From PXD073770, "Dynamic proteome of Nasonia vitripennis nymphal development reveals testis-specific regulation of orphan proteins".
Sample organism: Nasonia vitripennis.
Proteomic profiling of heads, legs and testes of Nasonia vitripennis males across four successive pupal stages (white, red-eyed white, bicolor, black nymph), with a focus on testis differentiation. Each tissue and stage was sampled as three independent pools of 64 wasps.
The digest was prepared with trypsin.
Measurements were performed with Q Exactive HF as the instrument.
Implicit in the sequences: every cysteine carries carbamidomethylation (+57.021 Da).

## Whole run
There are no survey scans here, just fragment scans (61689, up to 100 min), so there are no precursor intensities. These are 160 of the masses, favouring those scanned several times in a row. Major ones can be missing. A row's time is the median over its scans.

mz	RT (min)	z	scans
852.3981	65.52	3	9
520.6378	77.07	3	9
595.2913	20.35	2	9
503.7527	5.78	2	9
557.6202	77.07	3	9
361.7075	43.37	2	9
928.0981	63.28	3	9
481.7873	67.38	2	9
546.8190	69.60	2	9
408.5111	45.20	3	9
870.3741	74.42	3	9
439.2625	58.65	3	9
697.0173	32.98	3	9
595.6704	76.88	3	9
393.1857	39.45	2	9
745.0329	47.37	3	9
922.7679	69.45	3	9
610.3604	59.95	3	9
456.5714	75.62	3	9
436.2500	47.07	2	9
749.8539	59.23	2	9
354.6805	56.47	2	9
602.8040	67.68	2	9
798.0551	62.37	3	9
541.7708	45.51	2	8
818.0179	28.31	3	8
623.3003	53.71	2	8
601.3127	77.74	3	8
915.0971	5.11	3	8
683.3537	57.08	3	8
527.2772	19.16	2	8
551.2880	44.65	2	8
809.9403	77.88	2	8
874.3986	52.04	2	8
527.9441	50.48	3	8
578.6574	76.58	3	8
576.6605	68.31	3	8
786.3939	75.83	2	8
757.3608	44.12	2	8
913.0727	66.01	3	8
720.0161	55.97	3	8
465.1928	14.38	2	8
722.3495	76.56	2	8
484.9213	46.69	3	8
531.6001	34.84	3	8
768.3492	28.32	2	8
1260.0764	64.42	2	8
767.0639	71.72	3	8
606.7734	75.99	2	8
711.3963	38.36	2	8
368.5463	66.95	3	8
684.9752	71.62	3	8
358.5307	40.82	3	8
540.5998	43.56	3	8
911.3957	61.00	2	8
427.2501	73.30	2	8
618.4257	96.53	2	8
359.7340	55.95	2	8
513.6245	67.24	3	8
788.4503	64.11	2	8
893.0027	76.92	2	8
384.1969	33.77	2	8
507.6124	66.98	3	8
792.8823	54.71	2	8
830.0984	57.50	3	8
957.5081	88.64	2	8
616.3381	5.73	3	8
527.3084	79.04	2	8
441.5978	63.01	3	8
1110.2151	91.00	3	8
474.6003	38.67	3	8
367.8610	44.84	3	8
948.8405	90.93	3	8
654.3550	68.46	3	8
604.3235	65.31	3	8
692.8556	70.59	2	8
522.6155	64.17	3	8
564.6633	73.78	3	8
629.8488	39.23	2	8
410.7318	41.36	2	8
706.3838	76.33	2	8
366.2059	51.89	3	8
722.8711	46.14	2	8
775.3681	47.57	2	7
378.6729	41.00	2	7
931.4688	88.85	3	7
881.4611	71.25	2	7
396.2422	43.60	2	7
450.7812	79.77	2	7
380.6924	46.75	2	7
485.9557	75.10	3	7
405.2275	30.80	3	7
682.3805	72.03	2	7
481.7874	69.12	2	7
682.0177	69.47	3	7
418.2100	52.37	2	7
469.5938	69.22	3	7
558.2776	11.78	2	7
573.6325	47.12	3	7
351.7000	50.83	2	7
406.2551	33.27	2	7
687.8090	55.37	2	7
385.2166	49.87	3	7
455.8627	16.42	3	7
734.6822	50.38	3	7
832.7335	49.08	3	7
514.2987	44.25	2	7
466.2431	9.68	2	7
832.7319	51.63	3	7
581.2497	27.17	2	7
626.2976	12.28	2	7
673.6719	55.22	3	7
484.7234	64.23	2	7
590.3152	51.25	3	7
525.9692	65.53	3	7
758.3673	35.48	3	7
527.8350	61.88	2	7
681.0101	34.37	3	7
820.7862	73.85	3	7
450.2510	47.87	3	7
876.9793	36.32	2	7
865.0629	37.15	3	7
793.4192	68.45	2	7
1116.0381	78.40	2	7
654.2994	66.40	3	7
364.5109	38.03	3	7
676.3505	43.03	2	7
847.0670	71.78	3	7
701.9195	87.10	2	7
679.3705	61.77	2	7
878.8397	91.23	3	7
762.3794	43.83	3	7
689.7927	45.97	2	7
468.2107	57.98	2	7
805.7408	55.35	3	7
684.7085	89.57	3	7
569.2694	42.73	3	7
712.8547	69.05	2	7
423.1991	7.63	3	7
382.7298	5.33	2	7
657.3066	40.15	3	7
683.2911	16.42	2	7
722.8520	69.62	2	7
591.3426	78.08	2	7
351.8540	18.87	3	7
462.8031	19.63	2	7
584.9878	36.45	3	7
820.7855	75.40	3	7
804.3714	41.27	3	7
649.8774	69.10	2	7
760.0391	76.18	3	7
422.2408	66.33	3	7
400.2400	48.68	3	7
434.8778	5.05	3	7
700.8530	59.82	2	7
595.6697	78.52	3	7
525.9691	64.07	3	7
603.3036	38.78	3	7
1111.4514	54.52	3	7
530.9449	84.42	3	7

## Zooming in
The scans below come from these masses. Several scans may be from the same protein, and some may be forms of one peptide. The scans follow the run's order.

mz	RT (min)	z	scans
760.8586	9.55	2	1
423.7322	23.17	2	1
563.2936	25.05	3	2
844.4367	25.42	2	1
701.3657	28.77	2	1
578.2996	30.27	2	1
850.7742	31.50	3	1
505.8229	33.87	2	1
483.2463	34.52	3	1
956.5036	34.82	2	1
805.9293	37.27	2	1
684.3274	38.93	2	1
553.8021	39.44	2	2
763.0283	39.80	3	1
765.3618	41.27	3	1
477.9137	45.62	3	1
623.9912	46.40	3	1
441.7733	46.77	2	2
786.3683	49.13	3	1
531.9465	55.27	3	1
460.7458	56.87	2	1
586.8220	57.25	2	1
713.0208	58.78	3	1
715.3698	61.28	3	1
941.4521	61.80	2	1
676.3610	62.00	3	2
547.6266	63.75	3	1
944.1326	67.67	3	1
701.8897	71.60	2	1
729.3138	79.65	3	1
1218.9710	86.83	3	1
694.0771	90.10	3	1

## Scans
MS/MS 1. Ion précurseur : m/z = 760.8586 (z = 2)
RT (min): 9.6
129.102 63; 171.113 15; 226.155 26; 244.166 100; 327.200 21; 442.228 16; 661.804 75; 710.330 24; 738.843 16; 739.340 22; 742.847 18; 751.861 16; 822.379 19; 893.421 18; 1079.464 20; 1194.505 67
Candidate sequences: {"TPKDDAASSSESTPK": "99%"}
Assignments: y1-H2O at 129.102; a2 at 171.113; y2-H2O at 226.155; y2 at 244.166; b3 at 327.200; b4 at 442.228; y13²⁺ at 661.804; y14²⁺ at 710.330; y8 at 822.379; y9 at 893.421; y12 at 1194.505

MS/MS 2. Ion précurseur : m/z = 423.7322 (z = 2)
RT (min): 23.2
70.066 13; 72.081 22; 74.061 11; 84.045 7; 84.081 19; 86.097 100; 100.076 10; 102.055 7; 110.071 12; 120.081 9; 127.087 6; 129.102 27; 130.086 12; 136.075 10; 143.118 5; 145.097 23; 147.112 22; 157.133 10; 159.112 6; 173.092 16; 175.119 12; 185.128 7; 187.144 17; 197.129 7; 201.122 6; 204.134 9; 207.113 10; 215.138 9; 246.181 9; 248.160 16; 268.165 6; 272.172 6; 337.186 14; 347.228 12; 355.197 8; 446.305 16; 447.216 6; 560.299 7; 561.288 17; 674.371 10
Candidate sequences: {"ATIDAEVK": "65%"}
Assignments: imm V at 72.081; imm T at 74.061; imm E-H2O at 84.045; imm K-NH3 at 84.081; imm L/I at 86.097; imm E at 102.055; y1-H2O at 129.102; y1-NH3 at 130.086; a2 at 145.097; y1 at 147.112; b2 at 173.092; int TI-CO at 187.144; int TI-H2O at 197.129; int TI at 215.138; y2 at 246.181; b3-H2O at 268.165; y5 at 561.288; y6 at 674.371

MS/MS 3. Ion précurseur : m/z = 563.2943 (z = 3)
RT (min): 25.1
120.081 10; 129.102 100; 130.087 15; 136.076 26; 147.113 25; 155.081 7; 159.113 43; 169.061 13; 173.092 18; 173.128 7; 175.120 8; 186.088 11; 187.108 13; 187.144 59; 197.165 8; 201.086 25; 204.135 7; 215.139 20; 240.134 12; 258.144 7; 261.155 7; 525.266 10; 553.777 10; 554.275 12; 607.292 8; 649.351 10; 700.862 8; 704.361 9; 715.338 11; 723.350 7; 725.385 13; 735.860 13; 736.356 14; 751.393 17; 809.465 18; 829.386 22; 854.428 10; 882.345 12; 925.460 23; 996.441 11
Candidate sequences: {"SVTGQDYKPNSPPVAK": "90%"}
Assignments: y1-H2O at 129.102; y1-NH3 at 130.087; imm Y at 136.076; y1 at 147.113; y3²⁺ at 159.113; b2 at 187.108; int VTG-H2O at 240.134; int VTG at 258.144; y13²⁺ at 700.862; b14²⁺ at 735.860; b14²⁺+i at 736.356; y14²⁺ at 751.393

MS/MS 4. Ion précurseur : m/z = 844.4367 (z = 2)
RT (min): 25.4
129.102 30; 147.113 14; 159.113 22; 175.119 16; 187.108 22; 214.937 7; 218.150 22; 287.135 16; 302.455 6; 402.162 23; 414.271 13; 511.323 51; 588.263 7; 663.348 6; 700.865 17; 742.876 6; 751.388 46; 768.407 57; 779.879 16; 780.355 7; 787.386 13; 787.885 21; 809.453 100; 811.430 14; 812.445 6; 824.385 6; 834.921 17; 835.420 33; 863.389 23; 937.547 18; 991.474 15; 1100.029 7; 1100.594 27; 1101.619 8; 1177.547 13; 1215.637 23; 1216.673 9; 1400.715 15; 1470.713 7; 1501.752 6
Same neutral mass as scan 3, in a different charge state and at about the same time. Shared peaks include that scan's b2, y1, y13²⁺ and y14²⁺.
Candidate sequences: {"SVTGQDYKPNSPPVAK": "99%"}
Assignments: y1-H2O at 129.102; y1 at 147.113; a2 at 159.113; b2 at 187.108; y2 at 218.150; int TGQ at 287.135; int TGQD at 402.162; y4 at 414.271; y5 at 511.323; b6 at 588.263; y12-H2O²⁺ at 663.348; y13²⁺ at 700.865; y14-NH3²⁺ at 742.876; y14²⁺ at 751.388; y8 at 809.453; y9 at 937.547; b11 at 1177.547; y11 at 1215.637; y13 at 1400.715; b14 at 1470.713; y14 at 1501.752

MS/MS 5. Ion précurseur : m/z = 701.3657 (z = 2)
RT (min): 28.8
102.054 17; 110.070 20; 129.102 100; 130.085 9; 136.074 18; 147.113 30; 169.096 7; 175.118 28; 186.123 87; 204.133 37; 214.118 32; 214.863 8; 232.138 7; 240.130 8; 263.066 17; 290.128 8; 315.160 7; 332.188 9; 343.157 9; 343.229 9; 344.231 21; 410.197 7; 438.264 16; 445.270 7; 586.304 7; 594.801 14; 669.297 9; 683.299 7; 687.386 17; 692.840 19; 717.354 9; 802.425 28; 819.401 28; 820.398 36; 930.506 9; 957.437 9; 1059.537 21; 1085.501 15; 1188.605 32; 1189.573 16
Candidate sequences: {"NVEEKDLELQGK": "99%"}
Assignments: imm E at 102.054; y1-H2O at 129.102; y1-NH3 at 130.085; y1 at 147.113; a2 at 186.123; y2 at 204.133; b2 at 214.118; a3 at 315.160; y3 at 332.188; b3 at 343.157; y4 at 445.270; y10-NH3²⁺ at 586.304; y10²⁺ at 594.801; y6 at 687.386; prec-NH3²⁺ at 692.840; y7 at 802.425; y8 at 930.506; b8 at 957.437; y9 at 1059.537; y10 at 1188.605

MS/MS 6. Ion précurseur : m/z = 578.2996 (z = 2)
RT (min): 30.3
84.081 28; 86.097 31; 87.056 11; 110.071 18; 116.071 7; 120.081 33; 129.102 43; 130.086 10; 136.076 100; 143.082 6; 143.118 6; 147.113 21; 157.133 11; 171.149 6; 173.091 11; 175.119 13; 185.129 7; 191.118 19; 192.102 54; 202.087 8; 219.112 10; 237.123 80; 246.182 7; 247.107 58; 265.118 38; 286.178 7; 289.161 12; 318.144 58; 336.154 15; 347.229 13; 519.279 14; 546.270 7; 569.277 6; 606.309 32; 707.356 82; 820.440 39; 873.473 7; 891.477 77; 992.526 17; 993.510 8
Candidate sequences: {"YTALTSGDTVK": "99%"}
Assignments: imm K-NH3 at 84.081; imm L/I at 86.097; y1-H2O at 129.102; y1-NH3 at 130.086; imm Y at 136.076; y1 at 147.113; int AL-CO at 157.133; int TA at 173.091; int AL at 185.129; a2 at 237.123; y2 at 246.182; b2-H2O at 247.107; b2 at 265.118; int TAL at 286.178; b3-H2O at 318.144; b3 at 336.154; y3 at 347.229; y5 at 519.279; y6 at 606.309; y7 at 707.356; y8 at 820.440; y9-H2O at 873.473; y9 at 891.477; y10 at 992.526

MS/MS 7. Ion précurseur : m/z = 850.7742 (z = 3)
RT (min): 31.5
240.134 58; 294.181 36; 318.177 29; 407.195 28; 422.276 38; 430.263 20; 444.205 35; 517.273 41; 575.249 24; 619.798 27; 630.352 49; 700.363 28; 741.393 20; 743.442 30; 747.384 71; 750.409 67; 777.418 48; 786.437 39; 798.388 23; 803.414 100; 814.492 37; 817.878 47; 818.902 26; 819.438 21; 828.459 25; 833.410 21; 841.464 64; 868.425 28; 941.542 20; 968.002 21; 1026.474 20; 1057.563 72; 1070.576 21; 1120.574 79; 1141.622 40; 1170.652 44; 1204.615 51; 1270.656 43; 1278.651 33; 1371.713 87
Candidate sequences: {"AAPAPAHHDASPEKLNEAIIAQGNK": "99%"}
Assignments: b3 at 240.134; y3 at 318.177; y5 at 517.273; y6 at 630.352; y7 at 743.442; b15²⁺ at 747.384; y23³⁺ at 803.414; y18²⁺ at 968.002; b11 at 1026.474; y10 at 1057.563; y21²⁺ at 1120.574; y11 at 1170.652; y23²⁺ at 1204.615

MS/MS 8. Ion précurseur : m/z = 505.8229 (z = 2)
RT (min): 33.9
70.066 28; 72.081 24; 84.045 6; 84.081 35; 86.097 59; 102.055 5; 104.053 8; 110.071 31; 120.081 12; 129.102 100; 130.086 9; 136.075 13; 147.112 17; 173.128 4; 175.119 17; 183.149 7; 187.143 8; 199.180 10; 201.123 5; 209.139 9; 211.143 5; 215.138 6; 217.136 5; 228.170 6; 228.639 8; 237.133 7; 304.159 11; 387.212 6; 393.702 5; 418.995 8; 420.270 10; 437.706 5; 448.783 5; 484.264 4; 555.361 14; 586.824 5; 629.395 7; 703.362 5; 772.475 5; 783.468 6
Candidate sequences: {"KVIDPVAIR": "90%"}
Assignments: imm P at 70.066; imm V at 72.081; imm K-NH3 at 84.081; imm L/I at 86.097; y1 at 175.119; b2-NH3 at 211.143; b2 at 228.170; y5 at 555.361; y7 at 783.468

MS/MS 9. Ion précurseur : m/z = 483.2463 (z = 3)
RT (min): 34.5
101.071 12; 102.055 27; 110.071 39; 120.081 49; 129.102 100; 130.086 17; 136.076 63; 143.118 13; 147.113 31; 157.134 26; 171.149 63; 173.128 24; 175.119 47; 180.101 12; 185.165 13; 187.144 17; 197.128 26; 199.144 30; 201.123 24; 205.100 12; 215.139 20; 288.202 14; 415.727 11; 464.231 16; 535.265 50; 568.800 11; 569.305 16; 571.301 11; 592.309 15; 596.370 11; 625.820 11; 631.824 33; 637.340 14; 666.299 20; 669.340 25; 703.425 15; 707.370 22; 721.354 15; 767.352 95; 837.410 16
Candidate sequences: {"EIEM[Oxidation]VGEAELRR": "50%", "REIEM[Oxidation]VGEAELR": "10%"}
Another sequence also explains some of the peaks.
Assignments for the leading candidate: a1 at 102.055; y1 at 175.119; a2 at 215.139; y7²⁺ at 415.727

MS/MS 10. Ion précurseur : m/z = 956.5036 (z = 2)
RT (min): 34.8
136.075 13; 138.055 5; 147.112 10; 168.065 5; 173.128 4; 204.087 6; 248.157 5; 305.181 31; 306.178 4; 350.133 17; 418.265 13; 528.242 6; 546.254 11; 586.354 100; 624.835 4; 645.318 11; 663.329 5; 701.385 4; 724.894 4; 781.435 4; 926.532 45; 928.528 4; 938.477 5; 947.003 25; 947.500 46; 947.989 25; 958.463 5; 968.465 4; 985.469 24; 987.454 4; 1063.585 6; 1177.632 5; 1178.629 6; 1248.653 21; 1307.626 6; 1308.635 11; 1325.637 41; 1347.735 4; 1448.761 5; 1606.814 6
Candidate sequences: {"EGYLTVANHPKDPAIGTK picked at isotope +1": "99%"}
Assignments: imm Y at 136.075; y1 at 147.112; y2 at 248.157; y3 at 305.181; b3 at 350.133; y4 at 418.265; b5-H2O at 546.254; y6 at 586.354; y12²⁺ at 624.835; b6-H2O at 645.318; b6 at 663.329; y7 at 701.385; y14²⁺ at 724.894; y15²⁺ at 781.435; y9 at 926.532; prec-H2O²⁺ at 947.003; prec-H2O²⁺+i at 947.500; b9 at 985.469; y10 at 1063.585; y11 at 1177.632; y11+i at 1178.629; y12 at 1248.653; b12-H2O at 1307.626; b12-H2O+i at 1308.635; b12 at 1325.637; y13 at 1347.735; b15 at 1606.814

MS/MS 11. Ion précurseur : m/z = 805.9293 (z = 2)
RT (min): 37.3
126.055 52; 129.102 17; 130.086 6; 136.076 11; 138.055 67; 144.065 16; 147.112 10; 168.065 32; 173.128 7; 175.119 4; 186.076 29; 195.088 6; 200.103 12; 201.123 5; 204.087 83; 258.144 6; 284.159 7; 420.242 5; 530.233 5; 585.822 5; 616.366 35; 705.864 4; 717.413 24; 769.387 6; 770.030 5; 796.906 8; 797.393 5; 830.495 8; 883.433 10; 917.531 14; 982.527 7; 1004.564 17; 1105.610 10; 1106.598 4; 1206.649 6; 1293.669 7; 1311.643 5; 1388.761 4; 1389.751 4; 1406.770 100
Candidate sequences: not identified

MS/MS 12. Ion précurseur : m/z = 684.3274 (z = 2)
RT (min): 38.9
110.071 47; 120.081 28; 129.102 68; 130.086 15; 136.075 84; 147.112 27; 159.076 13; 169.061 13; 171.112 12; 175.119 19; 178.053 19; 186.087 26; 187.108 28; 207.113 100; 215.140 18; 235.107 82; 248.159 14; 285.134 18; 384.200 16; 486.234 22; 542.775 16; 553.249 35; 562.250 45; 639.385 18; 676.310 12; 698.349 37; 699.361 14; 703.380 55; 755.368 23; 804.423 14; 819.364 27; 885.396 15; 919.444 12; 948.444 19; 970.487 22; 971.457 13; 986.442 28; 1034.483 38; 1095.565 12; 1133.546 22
Candidate sequences: {"AYVDDTPALQM[Oxidation]K": "99%"}
Assignments: y1-H2O at 129.102; y1-NH3 at 130.086; imm Y at 136.075; y1 at 147.112; a2 at 207.113; b2 at 235.107; y6-CH4SO at 639.385; y6 at 703.380; y7 at 804.423; y8 at 919.444; y9-CH4SO at 970.487; y9 at 1034.483; y10 at 1133.546

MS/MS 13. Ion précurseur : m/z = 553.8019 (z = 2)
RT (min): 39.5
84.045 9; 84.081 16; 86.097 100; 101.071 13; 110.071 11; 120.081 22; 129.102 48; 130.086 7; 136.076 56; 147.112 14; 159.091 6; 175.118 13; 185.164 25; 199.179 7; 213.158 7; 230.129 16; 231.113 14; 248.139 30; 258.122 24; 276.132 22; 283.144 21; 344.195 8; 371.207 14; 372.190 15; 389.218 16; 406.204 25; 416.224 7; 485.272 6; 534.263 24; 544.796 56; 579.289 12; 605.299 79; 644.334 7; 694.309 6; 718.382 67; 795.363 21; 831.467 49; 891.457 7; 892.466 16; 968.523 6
Candidate sequences: {"QFIIAQGSSR": "99%"}
Assignments: imm Q-NH3 at 84.045; imm L/I at 86.097; a1 at 101.071; imm F at 120.081; y1 at 175.118; a2 at 248.139; b2-H2O at 258.122; b2 at 276.132; b3-H2O at 371.207; b3-NH3 at 372.190; b3 at 389.218; y4 at 406.204; b4-NH3 at 485.272; y5 at 534.263; prec-H2O²⁺ at 544.796; y6 at 605.299; y7 at 718.382; y8 at 831.467

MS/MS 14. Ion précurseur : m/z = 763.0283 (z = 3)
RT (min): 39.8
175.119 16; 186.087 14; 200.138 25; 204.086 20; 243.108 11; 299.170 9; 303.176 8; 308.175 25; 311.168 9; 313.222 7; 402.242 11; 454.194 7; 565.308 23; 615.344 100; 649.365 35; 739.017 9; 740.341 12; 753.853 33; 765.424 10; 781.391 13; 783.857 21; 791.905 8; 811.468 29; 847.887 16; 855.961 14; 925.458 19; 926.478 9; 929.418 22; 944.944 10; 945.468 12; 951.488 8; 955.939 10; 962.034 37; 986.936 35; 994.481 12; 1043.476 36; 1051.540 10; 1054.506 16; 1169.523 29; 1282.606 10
Candidate sequences: {"AKIDYQSPNGCMRDPTIYR picked at isotope +2": "99%"}
Assignments: y1 at 175.119; b2 at 200.138; b3 at 313.222; y5 at 649.365; y12²⁺ at 740.341; y13²⁺ at 783.857; y14²⁺ at 847.887; y15²⁺ at 929.418; y16²⁺ at 986.936; y17²⁺ at 1043.476; y8 at 1051.540

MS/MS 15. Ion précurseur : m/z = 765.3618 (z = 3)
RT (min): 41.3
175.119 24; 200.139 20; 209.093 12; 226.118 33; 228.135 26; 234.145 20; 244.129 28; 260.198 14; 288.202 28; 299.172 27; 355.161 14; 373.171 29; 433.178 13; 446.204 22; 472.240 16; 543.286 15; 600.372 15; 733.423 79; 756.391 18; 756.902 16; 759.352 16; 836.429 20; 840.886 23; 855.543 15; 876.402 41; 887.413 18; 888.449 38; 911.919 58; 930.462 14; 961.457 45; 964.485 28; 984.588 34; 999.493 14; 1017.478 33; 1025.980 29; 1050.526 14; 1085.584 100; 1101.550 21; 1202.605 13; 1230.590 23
Candidate sequences: {"DKEVAASFDETHQQYQELR": "99%"}
Assignments: y1 at 175.119; b2-H2O at 226.118; b2 at 244.129; y2 at 288.202; b3-H2O at 355.161; b3 at 373.171; b4 at 472.240; prec-H2O³⁺ at 759.352; y6 at 836.429; y13²⁺ at 840.886; y14²⁺ at 876.402; y15²⁺ at 911.919; y16²⁺ at 961.457; y7 at 964.485; y17²⁺ at 1025.980; y8 at 1101.550; y9 at 1202.605

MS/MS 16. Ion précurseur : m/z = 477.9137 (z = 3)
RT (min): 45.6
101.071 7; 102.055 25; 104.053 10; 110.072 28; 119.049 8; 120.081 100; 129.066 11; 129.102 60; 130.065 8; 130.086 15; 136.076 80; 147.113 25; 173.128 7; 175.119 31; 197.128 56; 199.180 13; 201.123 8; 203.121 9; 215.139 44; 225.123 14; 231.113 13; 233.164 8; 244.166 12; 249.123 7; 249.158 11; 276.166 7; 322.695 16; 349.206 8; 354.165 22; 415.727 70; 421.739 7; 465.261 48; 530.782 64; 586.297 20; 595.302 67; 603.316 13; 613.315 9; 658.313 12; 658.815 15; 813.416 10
Candidate sequences: {"EIEMVGEAELRR": "99%"}
Assignments: a1 at 102.055; imm M at 104.053; y1 at 175.119; a2 at 215.139; b2-H2O at 225.123; y5²⁺ at 322.695; b3-H2O at 354.165; y7²⁺ at 415.727; y8²⁺ at 465.261; y9²⁺ at 530.782; y10-H2O²⁺ at 586.297; y10²⁺ at 595.302; y7-NH3 at 813.416

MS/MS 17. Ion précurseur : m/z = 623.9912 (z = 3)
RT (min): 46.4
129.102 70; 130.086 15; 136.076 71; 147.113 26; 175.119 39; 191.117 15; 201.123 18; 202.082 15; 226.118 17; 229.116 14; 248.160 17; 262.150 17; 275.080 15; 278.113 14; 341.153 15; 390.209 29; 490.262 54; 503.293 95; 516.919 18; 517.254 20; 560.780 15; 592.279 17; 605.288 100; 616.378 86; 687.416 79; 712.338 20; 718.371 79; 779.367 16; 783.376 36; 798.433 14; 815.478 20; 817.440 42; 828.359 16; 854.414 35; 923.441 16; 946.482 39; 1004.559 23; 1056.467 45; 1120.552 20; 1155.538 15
Candidate sequences: {"ALHDQFAASNQAILQSR": "99%"}
Assignments: y1 at 175.119; y2 at 262.150; y3 at 390.209; y4 at 503.293; b11²⁺ at 592.279; y5 at 616.378; y6 at 687.416; b6 at 712.338; b7 at 783.376; y7 at 815.478; b8 at 854.414; b9-H2O at 923.441
Looks chimeric with: YNPHTQSVEVLDSVER, charge 3, m/z 624.97; its peaks: b2 at 278.113; y4 at 490.262; y5 at 605.288; y6 at 718.371; y7 at 817.440; b7 at 828.359; y8 at 946.482; b9 at 1056.467; b10 at 1155.538

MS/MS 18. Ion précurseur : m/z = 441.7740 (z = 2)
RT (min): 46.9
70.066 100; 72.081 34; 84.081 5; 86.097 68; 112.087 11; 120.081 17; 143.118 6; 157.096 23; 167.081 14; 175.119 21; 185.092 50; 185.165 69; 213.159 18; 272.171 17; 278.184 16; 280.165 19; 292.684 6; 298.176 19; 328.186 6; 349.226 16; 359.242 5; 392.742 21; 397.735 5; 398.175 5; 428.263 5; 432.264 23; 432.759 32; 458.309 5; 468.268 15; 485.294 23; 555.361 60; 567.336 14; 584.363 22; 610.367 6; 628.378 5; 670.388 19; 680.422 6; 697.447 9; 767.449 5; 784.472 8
Candidate sequences: {"VIDPVAIR": "99%"}
Assignments: imm P at 70.066; imm V at 72.081; imm L/I at 86.097; imm R-NH3 at 112.087; y1 at 175.119; a2 at 185.165; b2 at 213.159; y5²⁺ at 278.184; b3 at 328.186; y3 at 359.242; y4 at 458.309; y5 at 555.361; y6 at 670.388

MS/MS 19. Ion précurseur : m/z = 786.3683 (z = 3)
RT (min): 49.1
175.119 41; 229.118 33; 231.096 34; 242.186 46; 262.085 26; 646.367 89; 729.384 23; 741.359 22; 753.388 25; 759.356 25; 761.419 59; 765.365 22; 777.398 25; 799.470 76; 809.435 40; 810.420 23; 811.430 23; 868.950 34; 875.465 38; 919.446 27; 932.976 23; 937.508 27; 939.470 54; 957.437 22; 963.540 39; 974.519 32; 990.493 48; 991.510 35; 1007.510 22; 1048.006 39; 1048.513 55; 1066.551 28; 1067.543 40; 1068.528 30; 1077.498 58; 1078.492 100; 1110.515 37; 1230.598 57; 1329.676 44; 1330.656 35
Candidate sequences: {"M[Oxidation]NDDQDNEALKEKYPNLFR picked at isotope +1": "99%"}
Assignments: y1 at 175.119; b2 at 262.085; y5 at 646.367; y6 at 809.435; y13²⁺ at 811.430; y14²⁺ at 868.950; y15²⁺ at 932.976; y7 at 937.508; y16²⁺ at 990.493; y17²⁺ at 1048.006; y17²⁺+i at 1048.513; y8 at 1066.551

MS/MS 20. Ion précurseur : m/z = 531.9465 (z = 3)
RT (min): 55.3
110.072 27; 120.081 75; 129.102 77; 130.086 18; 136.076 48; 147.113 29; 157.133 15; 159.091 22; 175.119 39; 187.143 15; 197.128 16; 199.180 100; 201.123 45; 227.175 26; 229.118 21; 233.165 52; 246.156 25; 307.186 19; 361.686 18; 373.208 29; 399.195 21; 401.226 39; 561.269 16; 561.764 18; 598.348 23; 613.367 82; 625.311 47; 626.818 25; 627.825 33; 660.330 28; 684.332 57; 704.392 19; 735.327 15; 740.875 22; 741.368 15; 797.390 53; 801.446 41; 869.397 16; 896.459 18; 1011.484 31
Candidate sequences: {"LLDLQDVHEENLR": "99%"}
Assignments: imm H at 110.072; y1 at 175.119; a2 at 199.180; b2 at 227.175; y6²⁺ at 399.195; y9-H2O²⁺ at 561.269; y9-NH3²⁺ at 561.764; y10²⁺ at 626.818; y5 at 660.330; y11²⁺ at 684.332; y12²⁺ at 740.875; y6 at 797.390; y7 at 896.459; y8 at 1011.484

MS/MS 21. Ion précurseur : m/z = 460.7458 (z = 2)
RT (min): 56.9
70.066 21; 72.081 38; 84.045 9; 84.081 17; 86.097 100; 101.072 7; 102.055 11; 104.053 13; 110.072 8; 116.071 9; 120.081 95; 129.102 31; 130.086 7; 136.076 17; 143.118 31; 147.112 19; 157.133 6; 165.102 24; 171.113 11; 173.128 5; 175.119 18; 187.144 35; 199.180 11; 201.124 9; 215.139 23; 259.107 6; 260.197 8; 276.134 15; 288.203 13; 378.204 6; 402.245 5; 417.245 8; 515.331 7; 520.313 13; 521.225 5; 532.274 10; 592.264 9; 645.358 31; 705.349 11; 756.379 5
Candidate sequences: {"FQLDELR": "99%"}
Assignments: imm E-H2O at 84.045; imm L/I at 86.097; imm Q at 101.072; imm E at 102.055; imm F at 120.081; y1 at 175.119; b2-NH3 at 259.107; b2 at 276.134; y2 at 288.203; y6-H2O²⁺ at 378.204; y3 at 417.245; y4 at 532.274; y5 at 645.358

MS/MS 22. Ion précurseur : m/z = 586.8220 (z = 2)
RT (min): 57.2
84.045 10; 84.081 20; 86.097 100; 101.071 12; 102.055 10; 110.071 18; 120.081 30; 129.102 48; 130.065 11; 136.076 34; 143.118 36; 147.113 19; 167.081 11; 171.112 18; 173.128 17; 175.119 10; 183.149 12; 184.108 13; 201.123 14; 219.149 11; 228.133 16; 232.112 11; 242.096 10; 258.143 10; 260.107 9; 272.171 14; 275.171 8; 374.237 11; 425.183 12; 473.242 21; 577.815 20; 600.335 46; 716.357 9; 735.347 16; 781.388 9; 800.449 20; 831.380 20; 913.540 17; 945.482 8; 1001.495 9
Candidate sequences: {"QMLSLPEVQK": "99%"}
Assignments: imm E-H2O at 84.045; imm K-NH3 at 84.081; imm L/I at 86.097; a1 at 101.071; imm E at 102.055; y1-H2O at 129.102; y1 at 147.113; int LS-CO at 173.128; int LS at 201.123; a2 at 232.112; b2-H2O at 242.096; y2-NH3 at 258.143; b2 at 260.107; y2 at 275.171; y3 at 374.237; prec-H2O²⁺ at 577.815; y5 at 600.335; b7-H2O at 781.388; y7 at 800.449; y8 at 913.540
Looks chimeric with: GLGLDDSLEPR, charge 2, m/z 586.30; its peaks: b2 at 171.112; y1 at 175.119; b3 at 228.133; y2 at 272.171; y6 at 716.357; y7 at 831.380; y9 at 1001.495

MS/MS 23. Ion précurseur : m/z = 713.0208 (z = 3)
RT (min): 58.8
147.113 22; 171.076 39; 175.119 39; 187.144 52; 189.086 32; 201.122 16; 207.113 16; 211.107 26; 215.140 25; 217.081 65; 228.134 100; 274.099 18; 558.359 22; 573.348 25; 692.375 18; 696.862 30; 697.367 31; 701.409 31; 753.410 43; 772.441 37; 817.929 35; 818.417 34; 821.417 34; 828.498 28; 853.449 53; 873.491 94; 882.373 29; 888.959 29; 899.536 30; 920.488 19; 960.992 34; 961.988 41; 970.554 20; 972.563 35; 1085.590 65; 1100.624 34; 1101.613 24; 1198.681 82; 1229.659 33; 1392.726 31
Candidate sequences: {"TDGSAAELYEQVTAQGNKVR": "99%"}
Assignments: y1 at 175.119; a2 at 189.086; int VT at 201.122; b2 at 217.081; b3 at 274.099; y5 at 573.348; y12²⁺ at 696.862; y12²⁺+i at 697.367; y6 at 701.409; y13²⁺ at 753.410; y7 at 772.441; y14²⁺ at 817.929; y15²⁺ at 853.449; y8 at 873.491; y16²⁺ at 888.959; y18²⁺ at 960.992; y9 at 972.563; y10 at 1100.624; y11 at 1229.659; y12 at 1392.726
Looks chimeric with: VQIDAANGVGALAVK, charge 2, m/z 713.41; its peaks: y1 at 147.113; b2 at 228.134; y6 at 558.359; y9 at 828.498; y10 at 899.536; y12 at 1085.590; y13 at 1198.681

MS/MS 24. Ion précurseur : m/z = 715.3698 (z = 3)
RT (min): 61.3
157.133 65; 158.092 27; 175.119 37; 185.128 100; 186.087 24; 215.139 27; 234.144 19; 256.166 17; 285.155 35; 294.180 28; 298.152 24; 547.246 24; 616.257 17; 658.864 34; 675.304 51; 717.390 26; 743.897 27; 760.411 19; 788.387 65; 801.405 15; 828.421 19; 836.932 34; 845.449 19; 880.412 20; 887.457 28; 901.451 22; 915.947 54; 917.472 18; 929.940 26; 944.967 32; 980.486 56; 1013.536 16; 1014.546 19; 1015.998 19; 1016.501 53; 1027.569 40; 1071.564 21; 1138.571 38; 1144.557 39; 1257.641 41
Candidate sequences: {"LAASEADTKLQEVLQENER": "90%"}
Assignments: a2 at 157.133; y1-NH3 at 158.092; y1 at 175.119; b2 at 185.128; b3 at 256.166; y4 at 547.246; y5 at 675.304; y12²⁺ at 743.897; y6 at 788.387; y13²⁺ at 801.405; y14-NH3²⁺ at 828.421; y14²⁺ at 836.932; b9 at 887.457; y15²⁺ at 901.451; y16²⁺ at 944.967; y17²⁺ at 980.486; y18²⁺ at 1015.998; y8 at 1016.501; y9 at 1144.557; b12 at 1257.641

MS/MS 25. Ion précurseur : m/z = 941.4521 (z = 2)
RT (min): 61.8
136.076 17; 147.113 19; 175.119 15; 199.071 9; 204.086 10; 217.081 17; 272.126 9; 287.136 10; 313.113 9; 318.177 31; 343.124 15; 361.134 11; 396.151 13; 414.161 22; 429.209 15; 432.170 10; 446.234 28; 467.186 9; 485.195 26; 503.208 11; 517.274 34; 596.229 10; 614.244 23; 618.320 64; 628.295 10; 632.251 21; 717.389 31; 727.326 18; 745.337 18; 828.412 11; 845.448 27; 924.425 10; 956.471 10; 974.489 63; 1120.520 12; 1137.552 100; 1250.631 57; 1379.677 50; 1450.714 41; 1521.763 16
Against scan 23, this peptide measures about 255.15 Da lighter. Shared peaks include that scan's b2. Shifted by that mass: scan 23's y11 to 974.489 (y9 here), y12 to 1137.552 (y10 here).
Candidate sequences: {"TDGSAAELYEQVTAQGNK": "90%"}
Assignments: imm Y at 136.076; y1 at 147.113; b2-H2O at 199.071; b2 at 217.081; int AAE at 272.126; int GSAA at 287.136; y3 at 318.177; b4-H2O at 343.124; b4 at 361.134; b5-H2O at 414.161; y4-NH3 at 429.209; b5 at 432.170; y4 at 446.234; b6-H2O at 485.195; b6 at 503.208; y5 at 517.274; b7-H2O at 614.244; y6 at 618.320; b7 at 632.251; y7 at 717.389; b8-H2O at 727.326; b8 at 745.337; y8-NH3 at 828.412; y8 at 845.448; y9-H2O at 956.471; y9 at 974.489; y10-NH3 at 1120.520; y10 at 1137.552; y11 at 1250.631; y12 at 1379.677; y13 at 1450.714; y14 at 1521.763

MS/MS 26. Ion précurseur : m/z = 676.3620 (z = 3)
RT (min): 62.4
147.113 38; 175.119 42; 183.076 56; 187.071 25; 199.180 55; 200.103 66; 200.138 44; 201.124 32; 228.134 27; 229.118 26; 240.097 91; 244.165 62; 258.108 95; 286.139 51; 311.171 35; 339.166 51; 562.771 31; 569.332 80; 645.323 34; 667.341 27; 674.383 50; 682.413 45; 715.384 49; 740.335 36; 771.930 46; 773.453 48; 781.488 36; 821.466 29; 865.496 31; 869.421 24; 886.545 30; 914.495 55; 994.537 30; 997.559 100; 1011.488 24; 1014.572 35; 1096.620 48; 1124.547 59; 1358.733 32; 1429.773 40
Candidate sequences: {"AQGEVIASQEQLVEELRK": "99%"}
Assignments: y1 at 147.113; b2-NH3 at 183.076; int GE at 187.071; b2 at 200.103; y3-NH3²⁺ at 200.138; int EV-CO at 201.124; int EV at 229.118; b3-NH3 at 240.097; int QE at 258.108; int GEV at 286.139; y5 at 674.383; y12²⁺ at 715.384; y13²⁺ at 771.930; y6 at 773.453; y14²⁺ at 821.466; y7 at 886.545; y16²⁺ at 914.495; y8-NH3 at 997.559; y11 at 1358.733; y12 at 1429.773

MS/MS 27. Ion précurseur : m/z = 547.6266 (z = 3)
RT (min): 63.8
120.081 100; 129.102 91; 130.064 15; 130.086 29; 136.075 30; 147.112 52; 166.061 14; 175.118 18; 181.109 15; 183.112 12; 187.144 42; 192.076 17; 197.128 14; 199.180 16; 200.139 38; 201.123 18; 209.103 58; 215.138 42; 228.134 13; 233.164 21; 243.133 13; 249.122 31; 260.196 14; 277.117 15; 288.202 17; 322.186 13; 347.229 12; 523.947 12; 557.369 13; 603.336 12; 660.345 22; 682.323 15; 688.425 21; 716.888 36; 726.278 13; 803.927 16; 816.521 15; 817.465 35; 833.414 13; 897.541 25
Candidate sequences: {"AHIDCEVKDLLSLK": "99%"}
Assignments: y1-H2O at 129.102; y1-NH3 at 130.086; y1 at 147.112; a2 at 181.109; b2 at 209.103; y2 at 260.196; b3 at 322.186; y3 at 347.229; y13³⁺ at 523.947; y11²⁺ at 660.345; y6 at 688.425; y12²⁺ at 716.888; b6 at 726.278; y7 at 816.521

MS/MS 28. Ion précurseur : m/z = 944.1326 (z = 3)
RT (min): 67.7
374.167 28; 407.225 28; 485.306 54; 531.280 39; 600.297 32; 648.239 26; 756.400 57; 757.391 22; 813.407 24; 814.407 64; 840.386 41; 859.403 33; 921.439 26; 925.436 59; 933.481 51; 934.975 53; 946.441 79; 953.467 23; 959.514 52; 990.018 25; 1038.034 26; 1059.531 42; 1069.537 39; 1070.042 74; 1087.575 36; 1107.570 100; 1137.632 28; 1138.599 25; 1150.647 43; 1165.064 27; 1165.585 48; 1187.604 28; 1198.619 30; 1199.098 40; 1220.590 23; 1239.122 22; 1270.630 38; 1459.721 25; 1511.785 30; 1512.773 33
Candidate sequences: {"SSAQQDPSEAELKSDAVQSEAIAALER": "60%"}
Assignments: b4 at 374.167; y9 at 959.514; y10 at 1087.575; y21²⁺ at 1107.570; y22²⁺ at 1165.064; y23-NH3²⁺ at 1220.590; y14 at 1459.721

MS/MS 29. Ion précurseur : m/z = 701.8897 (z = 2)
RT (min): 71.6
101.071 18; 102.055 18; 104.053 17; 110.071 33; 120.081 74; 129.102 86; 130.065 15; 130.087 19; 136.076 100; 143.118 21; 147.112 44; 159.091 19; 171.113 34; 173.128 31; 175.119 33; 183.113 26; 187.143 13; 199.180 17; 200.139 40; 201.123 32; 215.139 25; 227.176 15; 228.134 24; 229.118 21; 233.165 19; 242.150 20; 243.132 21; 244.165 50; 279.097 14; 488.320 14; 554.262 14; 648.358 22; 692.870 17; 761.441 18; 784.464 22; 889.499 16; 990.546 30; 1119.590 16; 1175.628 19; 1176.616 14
Candidate sequences: {"LGLETQLAELSTK": "90%"}
Assignments: imm Q at 101.071; imm E at 102.055; y1-H2O at 129.102; y1-NH3 at 130.087; a2 at 143.118; y1 at 147.112; b2 at 171.113; y6 at 648.358; y7 at 761.441; y8 at 889.499; y9 at 990.546; y10 at 1119.590

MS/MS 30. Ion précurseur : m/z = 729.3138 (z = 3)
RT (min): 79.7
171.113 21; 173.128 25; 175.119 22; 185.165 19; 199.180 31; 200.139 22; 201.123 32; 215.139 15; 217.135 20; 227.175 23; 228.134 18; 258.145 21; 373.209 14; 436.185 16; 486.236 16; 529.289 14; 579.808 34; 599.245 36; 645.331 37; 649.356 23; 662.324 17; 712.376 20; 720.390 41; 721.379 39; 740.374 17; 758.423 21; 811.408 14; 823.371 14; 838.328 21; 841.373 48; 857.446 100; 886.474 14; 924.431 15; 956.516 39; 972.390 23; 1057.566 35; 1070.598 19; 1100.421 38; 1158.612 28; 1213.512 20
Candidate sequences: {"FTHSSDYFDLMLEYCEK picked at isotope +1": "90%"}
Assignments: y2-H2O at 258.145; y3 at 436.185; y4 at 599.245; y6-H2O at 823.371; b7 at 838.328; y6 at 841.373; b9 at 1100.421; b10 at 1213.512

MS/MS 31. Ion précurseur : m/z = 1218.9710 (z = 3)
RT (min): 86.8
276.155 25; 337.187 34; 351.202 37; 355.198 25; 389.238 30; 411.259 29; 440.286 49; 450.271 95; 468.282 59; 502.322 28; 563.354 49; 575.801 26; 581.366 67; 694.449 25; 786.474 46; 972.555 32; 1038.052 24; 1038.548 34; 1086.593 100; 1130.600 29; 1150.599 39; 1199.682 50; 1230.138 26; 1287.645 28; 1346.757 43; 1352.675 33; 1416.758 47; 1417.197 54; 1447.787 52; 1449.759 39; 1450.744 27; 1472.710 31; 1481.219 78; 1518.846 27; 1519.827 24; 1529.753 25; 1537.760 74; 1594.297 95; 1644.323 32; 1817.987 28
Candidate sequences: {"IGPTVLIEEEDAEALKEGQNATFINWGNLLIEK": "99%"}
Assignments: y2 at 276.155; b4-H2O at 351.202; int GPTV at 355.198; y3 at 389.238; int PTVL at 411.259; a5 at 440.286; b5-H2O at 450.271; b5 at 468.282; y4 at 502.322; b6-H2O at 563.354; b6 at 581.366; b7 at 694.449; y7 at 786.474; y8 at 972.555; y18²⁺ at 1038.052; y18²⁺+i at 1038.548; y9 at 1086.593; y10 at 1199.682; y22²⁺ at 1230.138; y23²⁺ at 1287.645; y11 at 1346.757; y12 at 1447.787; y26-NH3²⁺ at 1472.710; y26²⁺ at 1481.219; y13 at 1518.846; y27²⁺ at 1537.760; y28²⁺ at 1594.297; y16 at 1817.987

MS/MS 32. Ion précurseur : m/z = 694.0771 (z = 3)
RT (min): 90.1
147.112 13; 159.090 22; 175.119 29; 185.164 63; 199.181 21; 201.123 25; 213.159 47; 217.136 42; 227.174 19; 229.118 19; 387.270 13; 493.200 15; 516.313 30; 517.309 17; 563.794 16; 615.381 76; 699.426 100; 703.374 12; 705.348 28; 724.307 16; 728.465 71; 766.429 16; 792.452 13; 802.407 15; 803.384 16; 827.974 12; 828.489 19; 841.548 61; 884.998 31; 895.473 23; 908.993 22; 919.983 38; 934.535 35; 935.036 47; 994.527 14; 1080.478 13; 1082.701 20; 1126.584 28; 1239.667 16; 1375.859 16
Candidate sequences: {"LVVNAADPPVGALLIVEIVR with a sodium ion in place of a proton (+21.982 Da) (unlocalised)": "90%"}
Assignments: y1 at 175.119; a2 at 185.164; int LL-CO at 199.181; int VE-CO at 201.123; b2 at 213.159; int LL at 227.174; int VE at 229.118; y3 at 387.270; y4 at 516.313; y5 at 615.381; b7 at 705.348; y6 at 728.465; y15²⁺ at 792.452; b8 at 802.407; y16²⁺ at 827.974; y7 at 841.548; y17²⁺ at 884.998; y18²⁺ at 934.535; y18²⁺+i at 935.036; y10 at 1082.701; b12 at 1126.584; b13 at 1239.667; y13 at 1375.859

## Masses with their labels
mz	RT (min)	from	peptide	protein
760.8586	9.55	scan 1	TPKDDAASSSESTPK	Uncharacterized protein (A0A7M7IPD2)
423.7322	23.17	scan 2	ATIDAEVK (uncertain)	Bifunctional glutamate/proline--tRNA ligase (A0A7M7QFY7), if the peptide is right
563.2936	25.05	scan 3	SVTGQDYKPNSPPVAK	Bifunctional glutamate/proline--tRNA ligase (A0A7M7QFY7)
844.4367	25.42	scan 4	SVTGQDYKPNSPPVAK	Bifunctional glutamate/proline--tRNA ligase (A0A7M7QFY7)
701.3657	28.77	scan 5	NVEEKDLELQGK	Uncharacterized protein (A0A7M7IPD2)
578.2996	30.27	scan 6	YTALTSGDTVK	Bifunctional glutamate/proline--tRNA ligase (A0A7M7QFY7)
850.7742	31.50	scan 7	AAPAPAHHDASPEKLNEAIIAQGNK	Bifunctional glutamate/proline--tRNA ligase (A0A7M7QFY7)
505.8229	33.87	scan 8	KVIDPVAIR	Bifunctional glutamate/proline--tRNA ligase (A0A7M7QFY7)
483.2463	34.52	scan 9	EIEM[Oxidation]VGEAELRR (uncertain)	Bifunctional glutamate/proline--tRNA ligase (A0A7M7QFY7), if the peptide is right
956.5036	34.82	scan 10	EGYLTVANHPKDPAIGTK picked at isotope +1	Bifunctional glutamate/proline--tRNA ligase (A0A7M7QFY7)
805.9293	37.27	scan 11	unknown	-
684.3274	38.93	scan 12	AYVDDTPALQM[Oxidation]K	Bifunctional glutamate/proline--tRNA ligase (A0A7M7QFY7)
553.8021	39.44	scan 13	QFIIAQGSSR	Bifunctional glutamate/proline--tRNA ligase (A0A7M7QFY7)
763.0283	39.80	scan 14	AKIDYQSPNGCMRDPTIYR picked at isotope +2	Bifunctional glutamate/proline--tRNA ligase (A0A7M7QFY7)
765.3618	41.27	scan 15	DKEVAASFDETHQQYQELR	Uncharacterized protein (A0A7M7IPD2)
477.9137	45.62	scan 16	EIEMVGEAELRR	Bifunctional glutamate/proline--tRNA ligase (A0A7M7QFY7)
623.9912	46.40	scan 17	ALHDQFAASNQAILQSR	Uncharacterized protein (A0A7M7IPD2)
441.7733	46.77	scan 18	VIDPVAIR	Bifunctional glutamate/proline--tRNA ligase (A0A7M7QFY7)
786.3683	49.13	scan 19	M[Oxidation]NDDQDNEALKEKYPNLFR picked at isotope +1	Bifunctional glutamate/proline--tRNA ligase (A0A7M7QFY7)
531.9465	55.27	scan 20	LLDLQDVHEENLR	Uncharacterized protein (A0A7M7IPD2)
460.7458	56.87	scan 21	FQLDELR	Uncharacterized protein (A0A7M7IPD2)
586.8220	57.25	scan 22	QMLSLPEVQK	Bifunctional glutamate/proline--tRNA ligase (A0A7M7QFY7)
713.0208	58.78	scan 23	TDGSAAELYEQVTAQGNKVR	Bifunctional glutamate/proline--tRNA ligase (A0A7M7QFY7)
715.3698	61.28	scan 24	LAASEADTKLQEVLQENER	Uncharacterized protein (A0A7M7IPD2)
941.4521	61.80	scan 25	TDGSAAELYEQVTAQGNK	Bifunctional glutamate/proline--tRNA ligase (A0A7M7QFY7)
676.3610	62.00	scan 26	AQGEVIASQEQLVEELRK	Uncharacterized protein (A0A7M7IPD2)
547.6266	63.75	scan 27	AHIDCEVKDLLSLK	Bifunctional glutamate/proline--tRNA ligase (A0A7M7QFY7)
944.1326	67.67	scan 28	SSAQQDPSEAELKSDAVQSEAIAALER (uncertain)	Uncharacterized protein (A0A7M7IPD2), if the peptide is right
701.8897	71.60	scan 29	LGLETQLAELSTK	Uncharacterized protein (A0A7M7IPD2)
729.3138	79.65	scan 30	FTHSSDYFDLMLEYCEK picked at isotope +1	Bifunctional glutamate/proline--tRNA ligase (A0A7M7QFY7)
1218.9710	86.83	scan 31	IGPTVLIEEEDAEALKEGQNATFINWGNLLIEK	Bifunctional glutamate/proline--tRNA ligase (A0A7M7QFY7)
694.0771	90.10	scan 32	LVVNAADPPVGALLIVEIVR with a sodium ion in place of a proton (+21.982 Da); the site is not settled	Bifunctional glutamate/proline--tRNA ligase (A0A7M7QFY7)

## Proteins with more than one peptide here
- Scans 1, 5, 15, 17, 20, 21, 24, 26 and 29: 9 peptides of Uncharacterized protein (A0A7M7IPD2). These scans cover residues 87-101, 826-844, 1117-1146, 1306-1318, 1390-1402, 1724-1742, 1951-1967 and 2792-2798 of its 3300 residues. Scan 28 may belong here too.
- Scans 3, 4, 6, 7, 8, 10, 12, 13, 14, 16, 18, 19, 22, 23, 25, 27, 30, 31 and 32: 18 peptides of Bifunctional glutamate/proline--tRNA ligase (A0A7M7QFY7). These scans cover residues 5-24, 137-155, 159-168, 283-299, 306-317, 357-375, 490-499, 515-534, 542-559, 563-595, 676-687, 753-772, 800-840 and 852-865 of its 1706 residues. Scans 2 and 9 may belong here too.